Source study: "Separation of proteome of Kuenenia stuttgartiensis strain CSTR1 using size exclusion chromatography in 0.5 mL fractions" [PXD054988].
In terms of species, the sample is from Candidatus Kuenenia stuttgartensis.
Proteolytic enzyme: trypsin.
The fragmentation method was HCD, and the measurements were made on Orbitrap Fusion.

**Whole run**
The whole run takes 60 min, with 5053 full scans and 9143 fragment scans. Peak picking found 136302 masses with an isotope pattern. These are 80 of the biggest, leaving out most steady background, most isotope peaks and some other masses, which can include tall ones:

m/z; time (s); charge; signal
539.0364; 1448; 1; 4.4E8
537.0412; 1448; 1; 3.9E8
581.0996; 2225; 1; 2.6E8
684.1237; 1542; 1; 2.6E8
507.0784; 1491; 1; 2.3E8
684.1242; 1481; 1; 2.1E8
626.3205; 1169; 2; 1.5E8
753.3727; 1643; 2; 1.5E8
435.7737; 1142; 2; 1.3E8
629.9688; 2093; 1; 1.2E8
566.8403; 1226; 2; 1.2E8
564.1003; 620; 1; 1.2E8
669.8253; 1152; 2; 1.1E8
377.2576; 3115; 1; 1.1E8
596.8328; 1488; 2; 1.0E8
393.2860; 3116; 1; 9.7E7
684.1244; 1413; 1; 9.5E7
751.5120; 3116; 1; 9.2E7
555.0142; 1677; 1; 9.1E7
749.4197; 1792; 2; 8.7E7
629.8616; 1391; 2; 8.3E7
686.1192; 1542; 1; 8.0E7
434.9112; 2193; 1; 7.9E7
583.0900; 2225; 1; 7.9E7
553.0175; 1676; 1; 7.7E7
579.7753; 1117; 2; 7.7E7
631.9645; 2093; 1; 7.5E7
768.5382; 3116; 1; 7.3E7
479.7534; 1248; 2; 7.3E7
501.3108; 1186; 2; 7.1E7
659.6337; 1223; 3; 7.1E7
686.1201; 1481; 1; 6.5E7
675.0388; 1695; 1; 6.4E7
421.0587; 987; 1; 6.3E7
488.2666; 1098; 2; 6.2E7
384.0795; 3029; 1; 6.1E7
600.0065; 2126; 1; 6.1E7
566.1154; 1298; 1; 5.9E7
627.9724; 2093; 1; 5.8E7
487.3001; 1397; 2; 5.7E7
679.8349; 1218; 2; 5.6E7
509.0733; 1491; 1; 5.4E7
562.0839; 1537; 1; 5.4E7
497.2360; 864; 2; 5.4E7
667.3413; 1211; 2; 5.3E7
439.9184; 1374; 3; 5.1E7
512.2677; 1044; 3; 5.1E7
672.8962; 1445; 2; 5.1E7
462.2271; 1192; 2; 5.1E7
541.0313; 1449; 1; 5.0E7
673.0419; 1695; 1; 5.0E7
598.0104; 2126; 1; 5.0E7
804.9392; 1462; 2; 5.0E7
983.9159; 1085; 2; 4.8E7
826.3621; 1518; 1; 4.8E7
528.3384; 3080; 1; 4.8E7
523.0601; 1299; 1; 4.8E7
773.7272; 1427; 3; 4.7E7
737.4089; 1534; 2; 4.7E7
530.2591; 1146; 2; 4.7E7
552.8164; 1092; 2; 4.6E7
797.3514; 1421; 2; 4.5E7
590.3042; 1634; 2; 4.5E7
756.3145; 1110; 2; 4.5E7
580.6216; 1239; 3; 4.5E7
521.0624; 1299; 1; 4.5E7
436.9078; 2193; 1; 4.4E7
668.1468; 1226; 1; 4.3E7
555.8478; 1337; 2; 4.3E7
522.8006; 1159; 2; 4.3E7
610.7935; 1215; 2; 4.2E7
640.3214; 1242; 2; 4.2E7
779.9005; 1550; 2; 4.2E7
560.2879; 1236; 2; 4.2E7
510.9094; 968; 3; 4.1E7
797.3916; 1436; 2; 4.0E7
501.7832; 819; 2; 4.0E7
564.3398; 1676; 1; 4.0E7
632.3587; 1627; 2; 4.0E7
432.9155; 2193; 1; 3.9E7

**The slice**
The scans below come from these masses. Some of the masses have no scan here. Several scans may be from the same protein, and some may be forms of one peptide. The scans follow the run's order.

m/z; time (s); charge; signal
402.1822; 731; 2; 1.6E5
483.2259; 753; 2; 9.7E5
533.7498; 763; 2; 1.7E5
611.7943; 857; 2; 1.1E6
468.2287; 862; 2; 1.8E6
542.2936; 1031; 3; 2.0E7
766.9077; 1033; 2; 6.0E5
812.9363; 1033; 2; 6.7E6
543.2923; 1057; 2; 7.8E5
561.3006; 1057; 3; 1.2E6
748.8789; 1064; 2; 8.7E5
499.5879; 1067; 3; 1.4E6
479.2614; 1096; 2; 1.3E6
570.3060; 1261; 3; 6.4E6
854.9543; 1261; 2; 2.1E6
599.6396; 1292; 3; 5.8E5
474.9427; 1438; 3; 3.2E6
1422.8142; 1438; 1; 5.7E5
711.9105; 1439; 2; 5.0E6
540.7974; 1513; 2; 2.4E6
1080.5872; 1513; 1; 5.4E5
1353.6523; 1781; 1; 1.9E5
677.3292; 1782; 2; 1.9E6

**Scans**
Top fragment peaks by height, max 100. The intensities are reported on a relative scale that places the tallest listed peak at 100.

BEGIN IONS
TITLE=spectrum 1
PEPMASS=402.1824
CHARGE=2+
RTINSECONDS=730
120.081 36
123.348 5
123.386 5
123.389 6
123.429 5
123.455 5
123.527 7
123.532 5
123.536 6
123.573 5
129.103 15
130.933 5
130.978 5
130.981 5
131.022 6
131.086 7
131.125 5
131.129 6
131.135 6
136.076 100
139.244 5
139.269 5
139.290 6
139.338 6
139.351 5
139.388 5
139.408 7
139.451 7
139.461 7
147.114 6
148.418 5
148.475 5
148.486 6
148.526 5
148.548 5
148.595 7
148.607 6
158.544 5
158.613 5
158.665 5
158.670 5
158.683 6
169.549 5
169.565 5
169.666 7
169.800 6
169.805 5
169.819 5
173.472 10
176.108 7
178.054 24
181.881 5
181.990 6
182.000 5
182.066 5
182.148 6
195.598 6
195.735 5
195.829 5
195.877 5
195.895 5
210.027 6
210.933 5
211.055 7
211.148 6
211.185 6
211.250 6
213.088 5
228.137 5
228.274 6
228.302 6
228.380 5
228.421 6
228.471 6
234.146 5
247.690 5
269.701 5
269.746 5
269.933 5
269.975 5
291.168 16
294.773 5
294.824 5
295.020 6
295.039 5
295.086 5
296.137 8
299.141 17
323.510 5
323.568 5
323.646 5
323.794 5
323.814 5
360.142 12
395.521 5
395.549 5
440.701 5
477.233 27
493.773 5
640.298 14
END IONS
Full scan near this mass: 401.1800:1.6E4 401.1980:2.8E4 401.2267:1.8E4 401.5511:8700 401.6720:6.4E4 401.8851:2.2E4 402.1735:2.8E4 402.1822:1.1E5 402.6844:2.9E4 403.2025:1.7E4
Assignments: 129.10 = y1-H2O | 136.08 = imm. Y | 147.11 = y1 | 234.15 = y2 | 291.17 = y3 | 299.14 = a2 | 477.23 = y5 | 640.30 = y6
ID: YYGEGSK, probability 75%
Protein: Threonine synthase (thrC, Q1PUL7, Kuenenia stuttgartiensis), if the peptide is right

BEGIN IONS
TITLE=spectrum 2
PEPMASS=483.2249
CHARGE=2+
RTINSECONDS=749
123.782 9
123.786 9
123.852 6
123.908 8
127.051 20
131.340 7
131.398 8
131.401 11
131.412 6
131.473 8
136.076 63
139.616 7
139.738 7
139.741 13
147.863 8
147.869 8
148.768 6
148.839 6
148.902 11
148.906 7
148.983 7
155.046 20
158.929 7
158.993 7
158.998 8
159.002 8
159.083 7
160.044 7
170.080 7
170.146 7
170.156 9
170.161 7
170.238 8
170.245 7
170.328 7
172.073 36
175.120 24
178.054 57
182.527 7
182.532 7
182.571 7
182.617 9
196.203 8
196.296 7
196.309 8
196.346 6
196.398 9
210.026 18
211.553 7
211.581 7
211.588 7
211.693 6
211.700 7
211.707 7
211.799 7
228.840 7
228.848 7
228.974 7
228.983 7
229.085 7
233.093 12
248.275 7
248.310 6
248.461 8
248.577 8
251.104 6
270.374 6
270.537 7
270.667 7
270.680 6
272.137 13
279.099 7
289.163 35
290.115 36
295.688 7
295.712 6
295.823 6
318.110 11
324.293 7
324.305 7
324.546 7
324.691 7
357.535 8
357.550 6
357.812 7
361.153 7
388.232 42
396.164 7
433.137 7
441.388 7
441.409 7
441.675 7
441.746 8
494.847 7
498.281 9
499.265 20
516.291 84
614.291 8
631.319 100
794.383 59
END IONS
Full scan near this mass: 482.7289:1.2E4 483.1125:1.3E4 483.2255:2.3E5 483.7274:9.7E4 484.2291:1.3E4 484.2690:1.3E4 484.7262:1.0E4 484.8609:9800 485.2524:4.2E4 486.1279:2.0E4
Assignments: 136.08 = imm. Y | 155.05 = b2-NH3 | 172.07 = b2 | 175.12 = y1 | 251.10 = internal-YD-CO | 272.14 = y2-NH3 | 279.10 = internal-YD | 289.16 = y2 | 318.11 = b3-NH3 | 388.23 = y3 | 433.14 = b4-NH3 | 498.28 = y4-H2O | 499.27 = y4-NH3 | 516.29 = y4 | 614.29 = y5-NH3 | 631.32 = y5 | 794.38 = y6
ID: GNYDQVNR, probability 99%
Protein: Threonine synthase (thrC, Q1PUL7, Kuenenia stuttgartiensis)

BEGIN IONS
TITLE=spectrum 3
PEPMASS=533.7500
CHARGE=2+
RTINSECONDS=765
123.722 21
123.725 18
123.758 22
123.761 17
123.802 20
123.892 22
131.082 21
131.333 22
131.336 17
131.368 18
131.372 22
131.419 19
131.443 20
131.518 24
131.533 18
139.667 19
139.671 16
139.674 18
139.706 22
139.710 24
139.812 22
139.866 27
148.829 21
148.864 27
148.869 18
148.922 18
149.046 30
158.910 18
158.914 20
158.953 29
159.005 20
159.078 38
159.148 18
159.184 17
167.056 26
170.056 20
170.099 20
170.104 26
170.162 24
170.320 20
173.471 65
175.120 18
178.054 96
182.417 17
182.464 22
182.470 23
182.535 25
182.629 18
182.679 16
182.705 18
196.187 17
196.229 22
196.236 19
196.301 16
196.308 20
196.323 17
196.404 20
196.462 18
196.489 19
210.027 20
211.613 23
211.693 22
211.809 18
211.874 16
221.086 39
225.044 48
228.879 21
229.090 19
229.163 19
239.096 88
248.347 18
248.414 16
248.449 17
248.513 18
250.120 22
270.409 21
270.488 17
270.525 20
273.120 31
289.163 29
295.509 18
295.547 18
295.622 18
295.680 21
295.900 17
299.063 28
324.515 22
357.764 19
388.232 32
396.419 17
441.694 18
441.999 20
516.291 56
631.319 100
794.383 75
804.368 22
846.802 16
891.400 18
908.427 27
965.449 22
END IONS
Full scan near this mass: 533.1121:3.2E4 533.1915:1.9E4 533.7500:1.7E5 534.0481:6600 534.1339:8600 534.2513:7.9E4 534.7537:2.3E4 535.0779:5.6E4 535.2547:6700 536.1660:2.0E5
Against scan 2, this peptide measures about 101.05 Da heavier. Shared peaks include scan 2's y1, y2, y3, y4, y5 and y6. Moved by the same mass: that scan's b2 to 273.12 (b3 here).
Assignments: 131.08 = a2 | 159.08 = b2 | 175.12 = y1 | 273.12 = b3 | 289.16 = y2 | 388.23 = y3 | 516.29 = y4 | 631.32 = y5 | 794.38 = y6 | 891.40 = y7-NH3 | 908.43 = y7 | 965.45 = y8
ID: TGNYDQVNR, probability 99%
Protein: Threonine synthase (thrC, Q1PUL7, Kuenenia stuttgartiensis)

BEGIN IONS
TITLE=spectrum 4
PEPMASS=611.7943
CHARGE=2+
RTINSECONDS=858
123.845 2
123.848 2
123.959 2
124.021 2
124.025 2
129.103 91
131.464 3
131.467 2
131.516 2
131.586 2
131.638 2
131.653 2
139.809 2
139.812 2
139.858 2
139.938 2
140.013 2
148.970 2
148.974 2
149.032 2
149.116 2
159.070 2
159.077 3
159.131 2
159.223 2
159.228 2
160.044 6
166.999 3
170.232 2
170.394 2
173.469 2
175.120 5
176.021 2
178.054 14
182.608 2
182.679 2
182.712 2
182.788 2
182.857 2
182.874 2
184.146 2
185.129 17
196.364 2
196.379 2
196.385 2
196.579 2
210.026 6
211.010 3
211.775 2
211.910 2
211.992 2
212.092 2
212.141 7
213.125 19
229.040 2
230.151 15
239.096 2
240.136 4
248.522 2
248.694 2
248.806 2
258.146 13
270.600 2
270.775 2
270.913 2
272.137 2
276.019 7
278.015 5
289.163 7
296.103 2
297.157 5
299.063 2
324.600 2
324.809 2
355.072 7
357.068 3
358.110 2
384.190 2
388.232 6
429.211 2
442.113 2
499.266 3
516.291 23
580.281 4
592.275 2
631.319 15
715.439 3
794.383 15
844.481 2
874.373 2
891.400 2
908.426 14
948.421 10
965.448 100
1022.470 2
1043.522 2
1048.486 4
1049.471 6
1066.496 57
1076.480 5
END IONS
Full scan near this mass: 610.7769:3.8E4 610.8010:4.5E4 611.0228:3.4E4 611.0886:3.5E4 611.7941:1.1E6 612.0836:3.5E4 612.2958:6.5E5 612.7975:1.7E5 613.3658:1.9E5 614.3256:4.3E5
Relative to scan 3, the neutral mass is about 156.09 Da heavier. The peaks in common include scan 3's y1, y2, y3, y4, y5, y6, y7 and y8. Moved by the same mass: scan 3's b3 to 429.21 (b4 here).
Assignments: 129.10 = a1 | 159.08 = internal-TG | 175.12 = y1 | 230.15 = a2 | 240.14 = b2-H2O | 258.15 = b2 | 272.14 = y2-NH3 | 289.16 = y2 | 297.16 = b3-H2O | 388.23 = y3 | 429.21 = b4 | 499.27 = y4-NH3 | 516.29 = y4 | 592.28 = b5 | 631.32 = y5 | 794.38 = y6 | 891.40 = y7-NH3 | 908.43 = y7 | 948.42 = y8-NH3 | 965.45 = y8 | 1049.47 = y9-NH3 | 1066.50 = y9
ID: [Carbamidomethyl]-VTGNYDQVNR, probability 85%
Protein: Threonine synthase (thrC, Q1PUL7, Kuenenia stuttgartiensis)

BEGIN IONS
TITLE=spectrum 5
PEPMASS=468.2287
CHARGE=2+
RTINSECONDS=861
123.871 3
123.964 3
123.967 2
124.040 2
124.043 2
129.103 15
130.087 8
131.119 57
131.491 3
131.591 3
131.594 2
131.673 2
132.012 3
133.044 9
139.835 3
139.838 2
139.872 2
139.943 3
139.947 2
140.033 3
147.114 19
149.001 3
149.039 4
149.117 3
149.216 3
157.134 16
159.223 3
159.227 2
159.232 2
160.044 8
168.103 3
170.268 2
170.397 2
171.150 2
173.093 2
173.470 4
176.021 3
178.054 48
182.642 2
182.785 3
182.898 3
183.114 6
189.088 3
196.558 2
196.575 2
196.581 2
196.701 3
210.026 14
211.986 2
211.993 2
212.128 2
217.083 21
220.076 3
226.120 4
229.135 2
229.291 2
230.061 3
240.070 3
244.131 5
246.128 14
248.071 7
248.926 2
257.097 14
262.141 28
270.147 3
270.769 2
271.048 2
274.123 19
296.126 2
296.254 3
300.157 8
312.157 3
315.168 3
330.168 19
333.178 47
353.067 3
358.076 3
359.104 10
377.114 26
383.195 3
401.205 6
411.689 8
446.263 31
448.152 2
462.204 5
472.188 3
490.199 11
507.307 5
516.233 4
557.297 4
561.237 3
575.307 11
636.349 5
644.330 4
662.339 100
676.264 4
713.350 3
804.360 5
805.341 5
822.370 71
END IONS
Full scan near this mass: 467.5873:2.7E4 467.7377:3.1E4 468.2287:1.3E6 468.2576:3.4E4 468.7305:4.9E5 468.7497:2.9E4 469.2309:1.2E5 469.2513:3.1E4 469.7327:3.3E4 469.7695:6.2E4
Assignments: 129.10 = y1-H2O | 130.09 = y1-NH3 | 133.04 = imm. C(cam) | 147.11 = y1 | 189.09 = internal-SE-CO | 217.08 = internal-SE | 220.08 = internal-C[Carbamidomethyl]S-CO | 230.06 = internal-C[Carbamidomethyl]S-H2O | 244.13 = y2-H2O | 246.13 = a2 | 248.07 = internal-C[Carbamidomethyl]S | 262.14 = y2 | 274.12 = b2 | 300.16 = internal-IAD | 312.16 = internal-SEI-H2O | 315.17 = y3-H2O | 330.17 = internal-SEI | 333.18 = y3 | 359.10 = internal-C[Carbamidomethyl]SE-H2O | 377.11 = internal-C[Carbamidomethyl]SE | 401.21 = internal-SEIA | 411.69 = y7^2+ | 446.26 = y4 | 462.20 = a4 | 472.19 = b4-H2O | 490.20 = b4 | 557.30 = y5-H2O | 575.31 = y5 | 644.33 = y6-H2O | 662.34 = y6 | 804.36 = y7-H2O | 805.34 = y7-NH3 | 822.37 = y7
ID: LC[Carbamidomethyl]SEIADK, probability 99%
Protein: Threonine synthase (thrC, Q1PUL7, Kuenenia stuttgartiensis)

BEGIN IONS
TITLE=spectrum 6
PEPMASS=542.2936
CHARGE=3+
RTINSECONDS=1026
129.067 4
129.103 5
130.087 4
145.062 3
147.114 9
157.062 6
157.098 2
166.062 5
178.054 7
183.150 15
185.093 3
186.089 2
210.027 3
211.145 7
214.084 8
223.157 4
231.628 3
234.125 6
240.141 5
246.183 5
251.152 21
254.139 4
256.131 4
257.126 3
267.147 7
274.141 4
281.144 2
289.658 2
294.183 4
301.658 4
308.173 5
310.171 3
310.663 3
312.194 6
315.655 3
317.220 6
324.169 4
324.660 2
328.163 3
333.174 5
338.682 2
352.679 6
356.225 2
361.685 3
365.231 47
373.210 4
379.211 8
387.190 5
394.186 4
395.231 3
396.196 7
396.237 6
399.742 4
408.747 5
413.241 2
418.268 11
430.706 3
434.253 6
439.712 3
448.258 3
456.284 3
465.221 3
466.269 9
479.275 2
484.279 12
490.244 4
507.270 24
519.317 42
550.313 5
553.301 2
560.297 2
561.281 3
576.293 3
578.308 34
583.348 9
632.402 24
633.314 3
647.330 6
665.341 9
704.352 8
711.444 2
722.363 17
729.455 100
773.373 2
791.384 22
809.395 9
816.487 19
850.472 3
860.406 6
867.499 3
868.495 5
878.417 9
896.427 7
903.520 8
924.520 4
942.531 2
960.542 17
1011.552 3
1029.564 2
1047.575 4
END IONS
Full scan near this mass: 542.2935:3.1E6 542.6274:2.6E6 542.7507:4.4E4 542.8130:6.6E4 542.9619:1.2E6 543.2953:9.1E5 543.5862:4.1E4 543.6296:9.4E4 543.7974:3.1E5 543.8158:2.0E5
Assignments: 129.07 = internal-GA | 129.10 = y1-H2O | 130.09 = y1-NH3 | 145.06 = internal-SG | 147.11 = y1 | 157.10 = internal-SP-CO | 183.15 = internal-PI-CO | 185.09 = internal-SP | 211.15 = internal-PI | 223.16 = a2 | 246.18 = y2 | 251.15 = b2 | 254.14 = b5^2+ | 256.13 = internal-TTA-H2O | 257.13 = internal-GAQ | 274.14 = internal-TTA | 281.14 = b6-NH3^2+ | 289.66 = b6^2+ | 294.18 = internal-PIT-H2O | 308.17 = b3 | 312.19 = internal-PIT | 317.22 = y3 | 324.17 = b7-H2O^2+ | 324.66 = b7-NH3^2+ | 328.16 = internal-GAQA | 333.17 = b7^2+ | 352.68 = b8-H2O^2+ | 356.23 = y7-H2O^2+ | 361.69 = b8^2+ | 365.23 = y7^2+ | 373.21 = internal-TTAV | 379.21 = b4 | 394.19 = internal-HGAQ | 396.20 = b9-H2O^2+ | 399.74 = y8-H2O^2+ | 408.75 = y8^2+ | 413.24 = internal-PITT | 418.27 = y4 | 439.71 = b10-H2O^2+ | 479.28 = a5 | 484.28 = internal-PITTA | 490.24 = b5-NH3 | 507.27 = b5 | 519.32 = y5 | 550.31 = a6 | 560.30 = b6-H2O | 561.28 = b6-NH3 | 578.31 = b6 | 583.35 = internal-PITTAV | 632.40 = y6 | 647.33 = b7-H2O | 665.34 = b7 | 704.35 = b8-H2O | 711.44 = y7-H2O | 722.36 = b8 | 729.46 = y7 | 791.38 = b9-H2O | 809.40 = b9 | 816.49 = y8 | 878.42 = b10-H2O | 896.43 = b10 | 903.52 = y9 | 942.53 = y10-H2O | 960.54 = y10 | 1029.56 = y11-H2O | 1047.58 = y11
ID: LHGAQASGSSPITTAVK, probability 99%
Protein: Threonine synthase (thrC, Q1PUL7, Kuenenia stuttgartiensis)

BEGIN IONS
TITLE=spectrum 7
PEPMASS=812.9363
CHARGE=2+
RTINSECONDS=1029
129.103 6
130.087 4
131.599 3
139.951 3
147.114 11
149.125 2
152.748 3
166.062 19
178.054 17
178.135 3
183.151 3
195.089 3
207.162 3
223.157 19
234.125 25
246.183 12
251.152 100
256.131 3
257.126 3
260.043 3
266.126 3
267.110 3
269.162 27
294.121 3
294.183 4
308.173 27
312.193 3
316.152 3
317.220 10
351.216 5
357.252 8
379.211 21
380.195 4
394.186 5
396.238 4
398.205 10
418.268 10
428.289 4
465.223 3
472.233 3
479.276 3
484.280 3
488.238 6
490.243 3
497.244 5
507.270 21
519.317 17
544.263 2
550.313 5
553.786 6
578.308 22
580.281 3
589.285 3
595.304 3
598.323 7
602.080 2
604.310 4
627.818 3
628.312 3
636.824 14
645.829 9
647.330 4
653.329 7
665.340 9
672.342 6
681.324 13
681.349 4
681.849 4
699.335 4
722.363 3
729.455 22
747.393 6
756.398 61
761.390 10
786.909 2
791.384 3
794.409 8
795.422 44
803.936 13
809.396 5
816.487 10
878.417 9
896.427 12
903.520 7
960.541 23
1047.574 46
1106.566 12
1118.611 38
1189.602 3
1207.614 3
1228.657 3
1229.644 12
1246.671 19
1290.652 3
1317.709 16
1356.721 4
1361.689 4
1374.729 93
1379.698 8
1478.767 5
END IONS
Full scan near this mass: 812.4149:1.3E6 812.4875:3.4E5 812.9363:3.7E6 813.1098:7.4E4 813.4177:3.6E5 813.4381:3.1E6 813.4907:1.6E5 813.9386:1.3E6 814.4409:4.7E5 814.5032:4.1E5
The same neutral mass as scan 6, in a different charge state and at about the same time. The peaks in common include that scan's y3, y4, y5, y7, y8, y9, y10 and y11.
Assignments: 129.10 = y1-H2O | 130.09 = y1-NH3 | 147.11 = y1 | 195.09 = internal-HG | 223.16 = a2 | 246.18 = y2 | 251.15 = b2 | 257.13 = internal-GAQ | 266.13 = internal-HGA | 294.18 = internal-PIT-H2O | 308.17 = b3 | 312.19 = internal-PIT | 317.22 = y3 | 351.22 = a4 | 379.21 = b4 | 394.19 = internal-HGAQ | 418.27 = y4 | 479.28 = a5 | 484.28 = internal-PITTA | 488.24 = b11-H2O^2+ | 490.24 = b5-NH3 | 497.24 = b11^2+ | 507.27 = b5 | 519.32 = y5 | 550.31 = a6 | 553.79 = b12^2+ | 578.31 = b6 | 595.30 = b13-H2O^2+ | 604.31 = b13^2+ | 645.83 = b14-H2O^2+ | 647.33 = b7-H2O | 665.34 = b7 | 681.35 = b15-H2O^2+ | 681.85 = b15-H2O^2+ iso1 | 722.36 = b8 | 729.46 = y7 | 747.39 = y16-H2O^2+ | 756.40 = y16^2+ | 791.38 = b9-H2O | 803.94 = parent-H2O^2+ | 809.40 = b9 | 816.49 = y8 | 878.42 = b10-H2O | 896.43 = b10 | 903.52 = y9 | 960.54 = y10 | 1047.57 = y11 | 1106.57 = b12 | 1118.61 = y12 | 1189.60 = b13-H2O | 1207.61 = b13 | 1228.66 = y13-H2O | 1229.64 = y13-NH3 | 1246.67 = y13 | 1290.65 = b14-H2O | 1317.71 = y14 | 1356.72 = y15-H2O | 1361.69 = b15-H2O | 1374.73 = y15 | 1379.70 = b15 | 1478.77 = b16
ID: LHGAQASGSSPITTAVK, probability 99%
Protein: Threonine synthase (thrC, Q1PUL7, Kuenenia stuttgartiensis)

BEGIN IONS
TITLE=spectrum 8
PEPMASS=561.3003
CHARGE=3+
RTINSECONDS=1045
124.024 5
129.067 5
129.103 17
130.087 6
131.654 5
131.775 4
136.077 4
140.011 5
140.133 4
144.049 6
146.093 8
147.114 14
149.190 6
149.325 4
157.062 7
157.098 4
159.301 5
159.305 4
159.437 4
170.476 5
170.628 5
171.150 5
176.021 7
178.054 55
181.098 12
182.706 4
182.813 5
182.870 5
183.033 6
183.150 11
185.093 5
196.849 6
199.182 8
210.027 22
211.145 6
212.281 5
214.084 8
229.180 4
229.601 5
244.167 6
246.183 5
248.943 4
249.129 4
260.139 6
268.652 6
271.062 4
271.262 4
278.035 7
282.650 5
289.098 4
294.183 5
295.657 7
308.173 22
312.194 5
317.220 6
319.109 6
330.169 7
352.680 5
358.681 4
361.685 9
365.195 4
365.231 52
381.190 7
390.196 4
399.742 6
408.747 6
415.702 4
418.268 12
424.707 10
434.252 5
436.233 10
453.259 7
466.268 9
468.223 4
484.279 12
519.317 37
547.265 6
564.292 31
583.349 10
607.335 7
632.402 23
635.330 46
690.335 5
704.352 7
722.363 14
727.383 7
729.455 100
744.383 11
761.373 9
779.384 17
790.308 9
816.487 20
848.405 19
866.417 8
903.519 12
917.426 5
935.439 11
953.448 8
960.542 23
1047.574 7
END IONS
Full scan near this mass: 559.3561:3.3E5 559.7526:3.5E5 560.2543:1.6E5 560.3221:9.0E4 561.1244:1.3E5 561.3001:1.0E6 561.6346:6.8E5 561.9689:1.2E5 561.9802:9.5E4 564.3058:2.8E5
Assignments: 129.07 = internal-GA | 129.10 = y1-H2O | 130.09 = y1-NH3 | 147.11 = y1 | 157.10 = internal-SP-CO | 183.15 = internal-PI-CO | 185.09 = internal-SP | 211.15 = internal-PI | 246.18 = y2 | 282.65 = b5^2+ | 294.18 = internal-PIT-H2O | 308.17 = b2 | 312.19 = internal-PIT | 317.22 = y3 | 352.68 = b7-H2O^2+ | 361.69 = b7^2+ | 365.20 = b3 | 365.23 = y7^2+ | 381.19 = b8-H2O^2+ | 390.20 = b8^2+ | 399.74 = y8-H2O^2+ | 408.75 = y8^2+ | 418.27 = y4 | 424.71 = b9-H2O^2+ | 436.23 = b4 | 468.22 = b10-H2O^2+ | 484.28 = internal-PITTA | 519.32 = y5 | 547.27 = b5-NH3 | 564.29 = b5 | 583.35 = internal-PITTAV | 607.34 = a6 | 632.40 = y6 | 635.33 = b6 | 704.35 = b7-H2O | 722.36 = b7 | 729.46 = y7 | 761.37 = b8-H2O | 779.38 = b8 | 816.49 = y8 | 848.41 = b9-H2O | 866.42 = b9 | 903.52 = y9 | 935.44 = b10-H2O | 953.45 = b10 | 960.54 = y10 | 1047.57 = y11
ID: LH[Carbamidomethyl]GAQASGSSPITTAVK, probability 45%; or [Carbamidomethyl]-LHGAQASGSSPITTAVK, probability 25%
The fragments leave the site open.
Protein: Threonine synthase (thrC, Q1PUL7, Kuenenia stuttgartiensis), if the peptide is right

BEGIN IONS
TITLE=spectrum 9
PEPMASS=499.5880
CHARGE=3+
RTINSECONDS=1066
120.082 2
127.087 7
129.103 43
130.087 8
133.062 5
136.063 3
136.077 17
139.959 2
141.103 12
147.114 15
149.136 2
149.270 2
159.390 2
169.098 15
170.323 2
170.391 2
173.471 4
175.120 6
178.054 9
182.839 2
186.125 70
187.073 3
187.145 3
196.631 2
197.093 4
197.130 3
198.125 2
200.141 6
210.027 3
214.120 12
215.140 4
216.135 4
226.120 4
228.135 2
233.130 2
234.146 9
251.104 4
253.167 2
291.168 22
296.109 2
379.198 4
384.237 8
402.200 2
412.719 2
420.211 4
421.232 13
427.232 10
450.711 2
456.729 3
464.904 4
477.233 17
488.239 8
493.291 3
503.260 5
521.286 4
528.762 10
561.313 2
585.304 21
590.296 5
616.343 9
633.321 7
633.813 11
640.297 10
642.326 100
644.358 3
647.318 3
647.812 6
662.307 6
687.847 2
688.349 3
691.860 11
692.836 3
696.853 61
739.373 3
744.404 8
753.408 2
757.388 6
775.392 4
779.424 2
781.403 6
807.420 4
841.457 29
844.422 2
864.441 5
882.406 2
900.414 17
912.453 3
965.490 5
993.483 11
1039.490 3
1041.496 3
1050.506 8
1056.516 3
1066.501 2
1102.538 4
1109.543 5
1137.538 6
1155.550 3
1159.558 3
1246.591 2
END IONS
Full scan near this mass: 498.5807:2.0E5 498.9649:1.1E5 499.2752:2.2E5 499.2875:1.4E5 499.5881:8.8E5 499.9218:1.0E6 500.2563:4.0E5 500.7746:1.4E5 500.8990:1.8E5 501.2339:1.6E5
Assignments: 129.10 = y1-H2O | 130.09 = y1-NH3 | 136.08 = imm. Y | 147.11 = y1 | 186.13 = a2 | 187.07 = internal-GE | 197.09 = b2-NH3 | 200.14 = internal-NI-CO | 214.12 = b2 | 216.14 = y2-H2O | 228.14 = internal-NI | 234.15 = y2 | 291.17 = y3 | 384.24 = internal-NIR | 402.20 = y4-H2O | 420.21 = y4 | 450.71 = y8^2+ | 477.23 = y5 | 528.76 = y9^2+ | 585.30 = y10^2+ | 633.32 = y11-H2O^2+ | 633.81 = y11-NH3^2+ | 640.30 = y6 | 642.33 = y11^2+ | 691.86 = y12^2+ | 882.41 = y8-H2O | 900.41 = y8 | 1039.49 = y9-NH3 | 1056.52 = y9 | 1246.59 = b11-NH3
ID: NVNIRPYYGEGSK, probability 99%
Protein: Threonine synthase (thrC, Q1PUL7, Kuenenia stuttgartiensis)

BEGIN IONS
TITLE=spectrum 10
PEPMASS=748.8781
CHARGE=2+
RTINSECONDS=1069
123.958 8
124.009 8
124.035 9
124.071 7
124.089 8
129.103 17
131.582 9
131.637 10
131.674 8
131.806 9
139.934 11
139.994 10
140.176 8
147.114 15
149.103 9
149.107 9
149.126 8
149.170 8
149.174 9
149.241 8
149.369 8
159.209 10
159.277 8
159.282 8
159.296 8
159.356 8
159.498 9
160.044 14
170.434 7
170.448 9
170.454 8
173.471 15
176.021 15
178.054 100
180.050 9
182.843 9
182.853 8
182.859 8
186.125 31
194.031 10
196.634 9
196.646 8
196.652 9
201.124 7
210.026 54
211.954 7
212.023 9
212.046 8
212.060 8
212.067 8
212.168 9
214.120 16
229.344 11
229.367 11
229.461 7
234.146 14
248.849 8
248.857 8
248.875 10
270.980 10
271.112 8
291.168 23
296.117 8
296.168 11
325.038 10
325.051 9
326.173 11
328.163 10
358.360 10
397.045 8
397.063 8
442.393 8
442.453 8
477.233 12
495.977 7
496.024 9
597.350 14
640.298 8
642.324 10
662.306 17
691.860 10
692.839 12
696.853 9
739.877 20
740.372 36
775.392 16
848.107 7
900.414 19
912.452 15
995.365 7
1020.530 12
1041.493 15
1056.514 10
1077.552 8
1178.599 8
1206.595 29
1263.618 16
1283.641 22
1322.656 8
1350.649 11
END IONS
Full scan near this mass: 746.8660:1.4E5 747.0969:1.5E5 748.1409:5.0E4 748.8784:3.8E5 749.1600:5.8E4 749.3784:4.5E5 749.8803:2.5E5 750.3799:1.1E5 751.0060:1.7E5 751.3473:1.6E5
Same neutral mass as scan 9, at another charge and at about the same time. The peaks in common include scan 9's y2, y3, y5, y6, y8, y9, y11^2+ and y12^2+.
Assignments: 129.10 = y1-H2O | 147.11 = y1 | 186.13 = a2 | 214.12 = b2 | 234.15 = y2 | 291.17 = y3 | 328.16 = b3 | 477.23 = y5 | 597.35 = b5 | 640.30 = y6 | 642.32 = y11^2+ | 691.86 = y12^2+ | 739.88 = parent-H2O^2+ | 740.37 = parent-NH3^2+ | 900.41 = y8 | 1020.53 = b8 | 1056.51 = y9 | 1077.55 = b9 | 1178.60 = a10 | 1206.60 = b10 | 1263.62 = b11 | 1283.64 = y11 | 1322.66 = a12 | 1350.65 = b12
ID: NVNIRPYYGEGSK, probability 99%
Protein: Threonine synthase (thrC, Q1PUL7, Kuenenia stuttgartiensis)

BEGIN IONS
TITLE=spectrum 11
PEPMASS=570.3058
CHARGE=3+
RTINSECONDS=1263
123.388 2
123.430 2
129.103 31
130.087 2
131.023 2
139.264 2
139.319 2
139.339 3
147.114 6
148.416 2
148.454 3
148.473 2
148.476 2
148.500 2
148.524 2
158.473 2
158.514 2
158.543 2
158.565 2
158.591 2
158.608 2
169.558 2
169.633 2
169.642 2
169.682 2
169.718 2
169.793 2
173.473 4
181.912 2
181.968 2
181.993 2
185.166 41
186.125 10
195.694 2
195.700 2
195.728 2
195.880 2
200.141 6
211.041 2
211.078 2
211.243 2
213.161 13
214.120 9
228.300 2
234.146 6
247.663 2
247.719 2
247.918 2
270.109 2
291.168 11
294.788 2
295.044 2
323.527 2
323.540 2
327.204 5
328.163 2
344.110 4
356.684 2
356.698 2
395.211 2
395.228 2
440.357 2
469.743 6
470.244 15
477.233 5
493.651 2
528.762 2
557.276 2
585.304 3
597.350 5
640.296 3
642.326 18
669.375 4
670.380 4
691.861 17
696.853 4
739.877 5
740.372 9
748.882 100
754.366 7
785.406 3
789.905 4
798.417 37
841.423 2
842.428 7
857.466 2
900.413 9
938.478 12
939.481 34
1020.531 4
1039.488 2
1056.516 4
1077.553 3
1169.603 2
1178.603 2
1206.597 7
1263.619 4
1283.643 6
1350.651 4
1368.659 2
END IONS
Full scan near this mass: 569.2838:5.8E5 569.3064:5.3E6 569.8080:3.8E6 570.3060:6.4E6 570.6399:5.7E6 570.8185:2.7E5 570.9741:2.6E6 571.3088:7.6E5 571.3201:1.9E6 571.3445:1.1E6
Against scan 9, this peptide measures about 212.15 Da heavier. The peaks in common include that scan's y5, y6, y8, y9, y9^2+, y10^2+, y11^2+ and y12^2+.
Assignments: 129.10 = y1-H2O | 130.09 = y1-NH3 | 147.11 = y1 | 185.17 = a2 | 186.13 = internal-VN-CO | 213.16 = b2 | 214.12 = internal-VN | 234.15 = y2 | 291.17 = y3 | 327.20 = b3 | 328.16 = internal-NVN | 477.23 = y5 | 528.76 = y9^2+ | 585.30 = y10^2+ | 640.30 = y6 | 642.33 = y11^2+ | 691.86 = y12^2+ | 739.88 = y13-H2O^2+ | 740.37 = y13-NH3^2+ | 748.88 = y13^2+ | 789.91 = y14-NH3^2+ | 798.42 = y14^2+ | 900.41 = y8 | 1039.49 = y9-NH3 | 1056.52 = y9 | 1169.60 = y10 | 1283.64 = y11
ID: IVNVNIRPYYGEGSK, probability 99%
Protein: Threonine synthase (thrC, Q1PUL7, Kuenenia stuttgartiensis)

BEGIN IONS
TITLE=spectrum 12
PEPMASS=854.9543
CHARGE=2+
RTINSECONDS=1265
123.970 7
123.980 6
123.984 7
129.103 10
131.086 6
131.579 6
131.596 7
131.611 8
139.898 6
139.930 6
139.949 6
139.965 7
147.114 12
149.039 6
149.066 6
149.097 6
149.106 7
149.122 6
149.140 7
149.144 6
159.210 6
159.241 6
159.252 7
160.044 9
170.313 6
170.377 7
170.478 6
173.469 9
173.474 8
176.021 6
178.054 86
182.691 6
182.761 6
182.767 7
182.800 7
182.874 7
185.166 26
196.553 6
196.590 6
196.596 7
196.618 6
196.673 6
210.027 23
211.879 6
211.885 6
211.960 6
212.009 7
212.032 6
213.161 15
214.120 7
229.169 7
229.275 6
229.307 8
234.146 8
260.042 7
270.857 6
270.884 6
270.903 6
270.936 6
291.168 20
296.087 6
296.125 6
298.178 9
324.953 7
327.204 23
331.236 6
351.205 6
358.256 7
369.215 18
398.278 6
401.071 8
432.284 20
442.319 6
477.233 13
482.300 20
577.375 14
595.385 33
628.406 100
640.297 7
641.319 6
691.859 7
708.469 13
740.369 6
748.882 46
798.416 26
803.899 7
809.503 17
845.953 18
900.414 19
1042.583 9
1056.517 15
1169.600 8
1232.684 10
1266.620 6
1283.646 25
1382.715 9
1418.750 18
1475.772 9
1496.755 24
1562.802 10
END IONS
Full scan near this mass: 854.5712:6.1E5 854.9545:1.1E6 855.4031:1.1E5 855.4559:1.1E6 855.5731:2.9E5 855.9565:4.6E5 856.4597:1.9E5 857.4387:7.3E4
The same neutral mass as scan 11, at another charge and at about the same time. Recurring here: that scan's y6, y8, y9, y10, y11, y12^2+, y13^2+ and y14^2+.
Assignments: 129.10 = y1-H2O | 147.11 = y1 | 185.17 = a2 | 213.16 = b2 | 234.15 = y2 | 291.17 = y3 | 327.20 = b3 | 477.23 = y5 | 640.30 = y6 | 691.86 = y12^2+ | 740.37 = y13-NH3^2+ | 748.88 = y13^2+ | 798.42 = y14^2+ | 809.50 = b7 | 845.95 = parent-H2O^2+ | 900.41 = y8 | 1056.52 = y9 | 1169.60 = y10 | 1232.68 = b10 | 1266.62 = y11-NH3 | 1283.65 = y11 | 1382.72 = y12 | 1418.75 = b12 | 1475.77 = b13 | 1496.76 = y13 | 1562.80 = b14
ID: IVNVNIRPYYGEGSK, probability 99%
Protein: Threonine synthase (thrC, Q1PUL7, Kuenenia stuttgartiensis)

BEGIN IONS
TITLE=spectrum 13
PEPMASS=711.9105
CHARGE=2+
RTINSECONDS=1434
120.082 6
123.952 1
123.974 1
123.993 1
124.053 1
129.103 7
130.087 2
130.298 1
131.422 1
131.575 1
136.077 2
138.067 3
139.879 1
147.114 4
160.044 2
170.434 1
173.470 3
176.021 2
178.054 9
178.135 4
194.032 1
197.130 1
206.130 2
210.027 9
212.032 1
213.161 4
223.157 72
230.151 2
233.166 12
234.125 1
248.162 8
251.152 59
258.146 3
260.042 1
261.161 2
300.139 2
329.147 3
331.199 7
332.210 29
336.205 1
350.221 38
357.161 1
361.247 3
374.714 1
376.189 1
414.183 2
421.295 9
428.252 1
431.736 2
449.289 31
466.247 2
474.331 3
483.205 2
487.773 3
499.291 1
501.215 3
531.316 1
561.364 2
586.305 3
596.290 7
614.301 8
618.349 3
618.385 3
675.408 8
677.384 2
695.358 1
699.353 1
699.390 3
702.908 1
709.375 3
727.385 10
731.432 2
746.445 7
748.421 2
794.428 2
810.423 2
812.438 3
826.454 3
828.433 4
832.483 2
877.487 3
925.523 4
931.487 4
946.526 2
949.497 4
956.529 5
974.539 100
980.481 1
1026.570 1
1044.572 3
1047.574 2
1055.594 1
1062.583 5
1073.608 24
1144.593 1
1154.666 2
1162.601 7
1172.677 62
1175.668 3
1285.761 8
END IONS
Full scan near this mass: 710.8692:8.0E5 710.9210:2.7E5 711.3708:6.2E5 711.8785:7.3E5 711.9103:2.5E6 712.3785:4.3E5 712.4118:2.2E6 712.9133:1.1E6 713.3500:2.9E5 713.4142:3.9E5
Assignments: 129.10 = y1-H2O | 130.09 = y1-NH3 | 147.11 = y1 | 197.13 = internal-VP | 213.16 = internal-IV | 223.16 = a2 | 230.15 = y2-H2O | 248.16 = y2 | 251.15 = b2 | 258.15 = internal-GSL | 300.14 = internal-PMA | 332.21 = b3-H2O | 350.22 = b3 | 357.16 = internal-PMAG | 361.25 = y3 | 374.71 = b7^2+ | 414.18 = internal-PMAGG | 421.30 = a4 | 431.74 = b9^2+ | 449.29 = b4 | 466.25 = b10-H2O^2+ | 474.33 = y4 | 487.77 = y10^2+ | 501.22 = internal-PMAGGS | 561.36 = y5 | 618.39 = y6 | 675.41 = y7 | 677.38 = b6 | 702.91 = parent-H2O^2+ | 746.45 = y8 | 748.42 = b7 | 877.49 = y9 | 931.49 = b10-H2O | 949.50 = b10 | 956.53 = y10-H2O | 974.54 = y10 | 1044.57 = b11-H2O | 1055.59 = y11-H2O | 1062.58 = b11 | 1073.61 = y11 | 1154.67 = y12-H2O | 1172.68 = y12 | 1175.67 = b12 | 1285.76 = y13
ID: HIVVPMAGGSLITK, probability 99%
Protein: Threonine synthase (thrC, Q1PUL7, Kuenenia stuttgartiensis)

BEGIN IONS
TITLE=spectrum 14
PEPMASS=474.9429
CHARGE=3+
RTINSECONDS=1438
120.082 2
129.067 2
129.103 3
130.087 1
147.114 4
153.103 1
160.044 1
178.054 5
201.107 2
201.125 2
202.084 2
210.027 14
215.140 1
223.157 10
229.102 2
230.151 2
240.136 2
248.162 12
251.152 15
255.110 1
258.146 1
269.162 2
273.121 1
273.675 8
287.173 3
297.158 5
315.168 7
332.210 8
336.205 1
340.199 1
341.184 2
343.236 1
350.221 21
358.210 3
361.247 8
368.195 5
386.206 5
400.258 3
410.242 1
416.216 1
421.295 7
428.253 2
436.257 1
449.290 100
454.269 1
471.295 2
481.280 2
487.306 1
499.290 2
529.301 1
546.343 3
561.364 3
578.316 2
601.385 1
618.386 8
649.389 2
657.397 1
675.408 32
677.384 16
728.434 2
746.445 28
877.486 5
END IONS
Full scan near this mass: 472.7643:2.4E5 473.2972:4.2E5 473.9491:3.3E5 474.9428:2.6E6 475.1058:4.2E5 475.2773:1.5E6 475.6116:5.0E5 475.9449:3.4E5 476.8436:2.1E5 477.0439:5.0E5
The same neutral mass as scan 13, at another charge and at about the same time. The peaks in common include that scan's y1, y2, y3, y5, y6, y7, y8 and y9.
Assignments: 129.07 = internal-AG | 129.10 = y1-H2O | 130.09 = y1-NH3 | 147.11 = y1 | 201.11 = internal-PM-CO | 201.13 = internal-SL | 202.08 = internal-GGS | 215.14 = internal-IT | 223.16 = a2 | 229.10 = internal-PM | 230.15 = y2-H2O | 240.14 = internal-GSL-H2O | 248.16 = y2 | 251.15 = b2 | 258.15 = internal-GSL | 273.12 = internal-AGGS | 273.68 = b5^2+ | 315.17 = internal-GGSL | 332.21 = b3-H2O | 343.24 = y3-H2O | 350.22 = b3 | 361.25 = y3 | 421.30 = a4 | 449.29 = b4 | 546.34 = b5 | 561.36 = y5 | 618.39 = y6 | 649.39 = a6 | 657.40 = y7-H2O | 675.41 = y7 | 677.38 = b6 | 728.43 = y8-H2O | 746.45 = y8 | 877.49 = y9
ID: HIVVPMAGGSLITK, probability 99%
Protein: Threonine synthase (thrC, Q1PUL7, Kuenenia stuttgartiensis)

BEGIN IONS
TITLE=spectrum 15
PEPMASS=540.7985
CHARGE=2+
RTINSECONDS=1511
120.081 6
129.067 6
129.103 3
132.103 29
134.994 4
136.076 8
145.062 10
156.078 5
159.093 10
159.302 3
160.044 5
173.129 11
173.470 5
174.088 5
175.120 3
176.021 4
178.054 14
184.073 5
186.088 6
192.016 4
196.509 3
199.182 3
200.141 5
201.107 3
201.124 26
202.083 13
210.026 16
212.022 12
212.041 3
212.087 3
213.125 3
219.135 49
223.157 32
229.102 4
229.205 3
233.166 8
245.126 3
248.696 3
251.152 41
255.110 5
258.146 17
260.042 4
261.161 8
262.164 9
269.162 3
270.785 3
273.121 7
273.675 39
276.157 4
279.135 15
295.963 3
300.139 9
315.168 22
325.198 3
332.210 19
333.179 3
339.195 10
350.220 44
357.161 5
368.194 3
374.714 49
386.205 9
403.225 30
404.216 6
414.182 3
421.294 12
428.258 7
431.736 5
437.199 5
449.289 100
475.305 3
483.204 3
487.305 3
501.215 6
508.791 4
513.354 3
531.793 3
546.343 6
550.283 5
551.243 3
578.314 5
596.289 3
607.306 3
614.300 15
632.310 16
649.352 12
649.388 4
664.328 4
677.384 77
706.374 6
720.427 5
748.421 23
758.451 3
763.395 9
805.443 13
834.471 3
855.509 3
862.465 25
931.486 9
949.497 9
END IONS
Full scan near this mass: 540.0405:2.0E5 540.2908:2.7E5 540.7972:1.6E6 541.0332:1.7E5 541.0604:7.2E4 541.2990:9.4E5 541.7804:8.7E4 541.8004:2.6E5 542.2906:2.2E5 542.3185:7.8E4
Compared with scan 13, this peptide measures about 342.22 Da lighter. Shared peaks include that scan's b2, b3, b4, b6, b7, b7^2+, b9^2+ and b10. Shifted by that mass: that scan's y4 to 132.10 (y1 here), y5 to 219.14 (y2 here), y6 to 276.16 (y3 here), y7 to 333.18 (y4 here), y8 to 404.22 (y5 here).
Assignments: 129.07 = internal-AG | 132.10 = y1 | 145.06 = internal-GS | 184.07 = internal-GGS-H2O | 186.09 = internal-AGG | 201.11 = internal-PM-CO | 201.12 = y2-H2O | 202.08 = internal-GGS | 219.14 = y2 | 223.16 = a2 | 229.10 = internal-PM | 251.15 = b2 | 258.15 = y3-H2O | 273.12 = internal-AGGS | 273.68 = b5^2+ | 276.16 = y3 | 300.14 = internal-PMA | 315.17 = y4-H2O | 332.21 = b3-H2O | 333.18 = y4 | 339.20 = b6^2+ | 350.22 = b3 | 357.16 = internal-PMAG | 374.71 = b7^2+ | 386.21 = y5-H2O | 403.23 = b8^2+ | 404.22 = y5 | 414.18 = internal-PMAGG | 421.29 = a4 | 431.74 = b9^2+ | 449.29 = b4 | 501.22 = internal-PMAGGS | 531.79 = parent-H2O^2+ | 546.34 = b5 | 614.30 = y7-H2O | 632.31 = y7 | 649.39 = a6 | 677.38 = b6 | 720.43 = a7 | 748.42 = b7 | 805.44 = b8 | 834.47 = a9 | 862.47 = b9 | 931.49 = b10-H2O | 949.50 = b10
ID: HIVVPMAGGSL, probability 99%
Protein: Threonine synthase (thrC, Q1PUL7, Kuenenia stuttgartiensis)

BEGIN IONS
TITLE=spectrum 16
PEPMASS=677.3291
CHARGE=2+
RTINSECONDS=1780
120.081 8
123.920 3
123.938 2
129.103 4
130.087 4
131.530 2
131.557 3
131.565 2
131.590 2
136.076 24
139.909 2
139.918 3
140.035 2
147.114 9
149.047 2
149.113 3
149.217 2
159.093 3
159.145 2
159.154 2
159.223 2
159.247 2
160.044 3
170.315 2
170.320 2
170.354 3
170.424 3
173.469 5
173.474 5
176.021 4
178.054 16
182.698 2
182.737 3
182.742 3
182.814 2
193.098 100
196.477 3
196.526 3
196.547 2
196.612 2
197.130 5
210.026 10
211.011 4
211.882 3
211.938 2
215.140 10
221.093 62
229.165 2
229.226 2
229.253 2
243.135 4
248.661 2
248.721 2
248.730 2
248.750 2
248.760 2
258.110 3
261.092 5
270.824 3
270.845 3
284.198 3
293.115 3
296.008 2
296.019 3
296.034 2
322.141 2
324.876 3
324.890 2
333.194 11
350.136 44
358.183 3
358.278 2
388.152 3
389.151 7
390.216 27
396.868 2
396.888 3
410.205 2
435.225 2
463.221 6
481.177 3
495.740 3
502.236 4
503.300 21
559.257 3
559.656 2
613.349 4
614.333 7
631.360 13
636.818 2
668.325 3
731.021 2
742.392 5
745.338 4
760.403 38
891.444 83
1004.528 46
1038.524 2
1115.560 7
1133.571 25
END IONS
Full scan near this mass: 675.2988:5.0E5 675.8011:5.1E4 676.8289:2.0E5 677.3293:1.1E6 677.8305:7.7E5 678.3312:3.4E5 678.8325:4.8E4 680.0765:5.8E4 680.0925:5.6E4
Assignments: 129.10 = y1-H2O | 130.09 = y1-NH3 | 136.08 = imm. Y | 147.11 = y1 | 159.09 = imm. W | 193.10 = a2 | 215.14 = internal-EI-CO | 221.09 = b2 | 243.14 = internal-EI | 258.11 = internal-EQ | 261.09 = internal-ME | 293.12 = internal-YE | 322.14 = a3 | 333.19 = y2 | 350.14 = b3 | 389.15 = internal-MEQ | 390.22 = y3 | 435.23 = a4 | 463.22 = b4 | 502.24 = internal-IMEQ | 503.30 = y4 | 614.33 = y5-NH3 | 631.36 = y5 | 668.33 = parent-H2O^2+ | 742.39 = y6-H2O | 760.40 = y6 | 891.44 = y7 | 1004.53 = y8 | 1115.56 = y9-H2O | 1133.57 = y9
ID: GYEIMEQLGWK, probability 99%
Protein: Threonine synthase (thrC, Q1PUL7, Kuenenia stuttgartiensis)

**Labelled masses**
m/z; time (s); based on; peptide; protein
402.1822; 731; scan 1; YYGEGSK (uncertain); thrC, if the peptide is right
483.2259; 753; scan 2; GNYDQVNR; thrC
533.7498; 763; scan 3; TGNYDQVNR; thrC
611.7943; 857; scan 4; [Carbamidomethyl]-VTGNYDQVNR; thrC
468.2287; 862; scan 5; LC[Carbamidomethyl]SEIADK; thrC
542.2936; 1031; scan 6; LHGAQASGSSPITTAVK; thrC
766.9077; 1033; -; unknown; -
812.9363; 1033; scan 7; LHGAQASGSSPITTAVK; thrC
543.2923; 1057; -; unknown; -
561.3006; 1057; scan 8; LH[Carbamidomethyl]GAQASGSSPITTAVK (only a guess); thrC, if the peptide is right
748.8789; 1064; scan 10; NVNIRPYYGEGSK; thrC
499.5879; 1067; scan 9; NVNIRPYYGEGSK; thrC
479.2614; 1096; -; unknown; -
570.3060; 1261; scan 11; IVNVNIRPYYGEGSK; thrC
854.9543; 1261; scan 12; IVNVNIRPYYGEGSK; thrC
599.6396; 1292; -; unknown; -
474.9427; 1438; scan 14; HIVVPMAGGSLITK; thrC
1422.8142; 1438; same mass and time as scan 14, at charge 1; HIVVPMAGGSLITK; thrC
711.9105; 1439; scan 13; HIVVPMAGGSLITK; thrC
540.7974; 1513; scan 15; HIVVPMAGGSL; thrC
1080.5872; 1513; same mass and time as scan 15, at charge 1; HIVVPMAGGSL; thrC
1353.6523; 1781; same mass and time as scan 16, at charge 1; GYEIMEQLGWK; thrC
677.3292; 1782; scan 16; GYEIMEQLGWK; thrC

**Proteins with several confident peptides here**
- Scans 2, 3, 4, 5, 6, 7, 9, 10, 11, 12, 13, 14, 15 and 16: 10 peptides of Threonine synthase (thrC, Q1PUL7, Kuenenia stuttgartiensis). These scans cover residues 186-203, 208-222, 225-235, 239-252 and 273-289 of its 422 residues. Scans 1 and 8 may belong here too.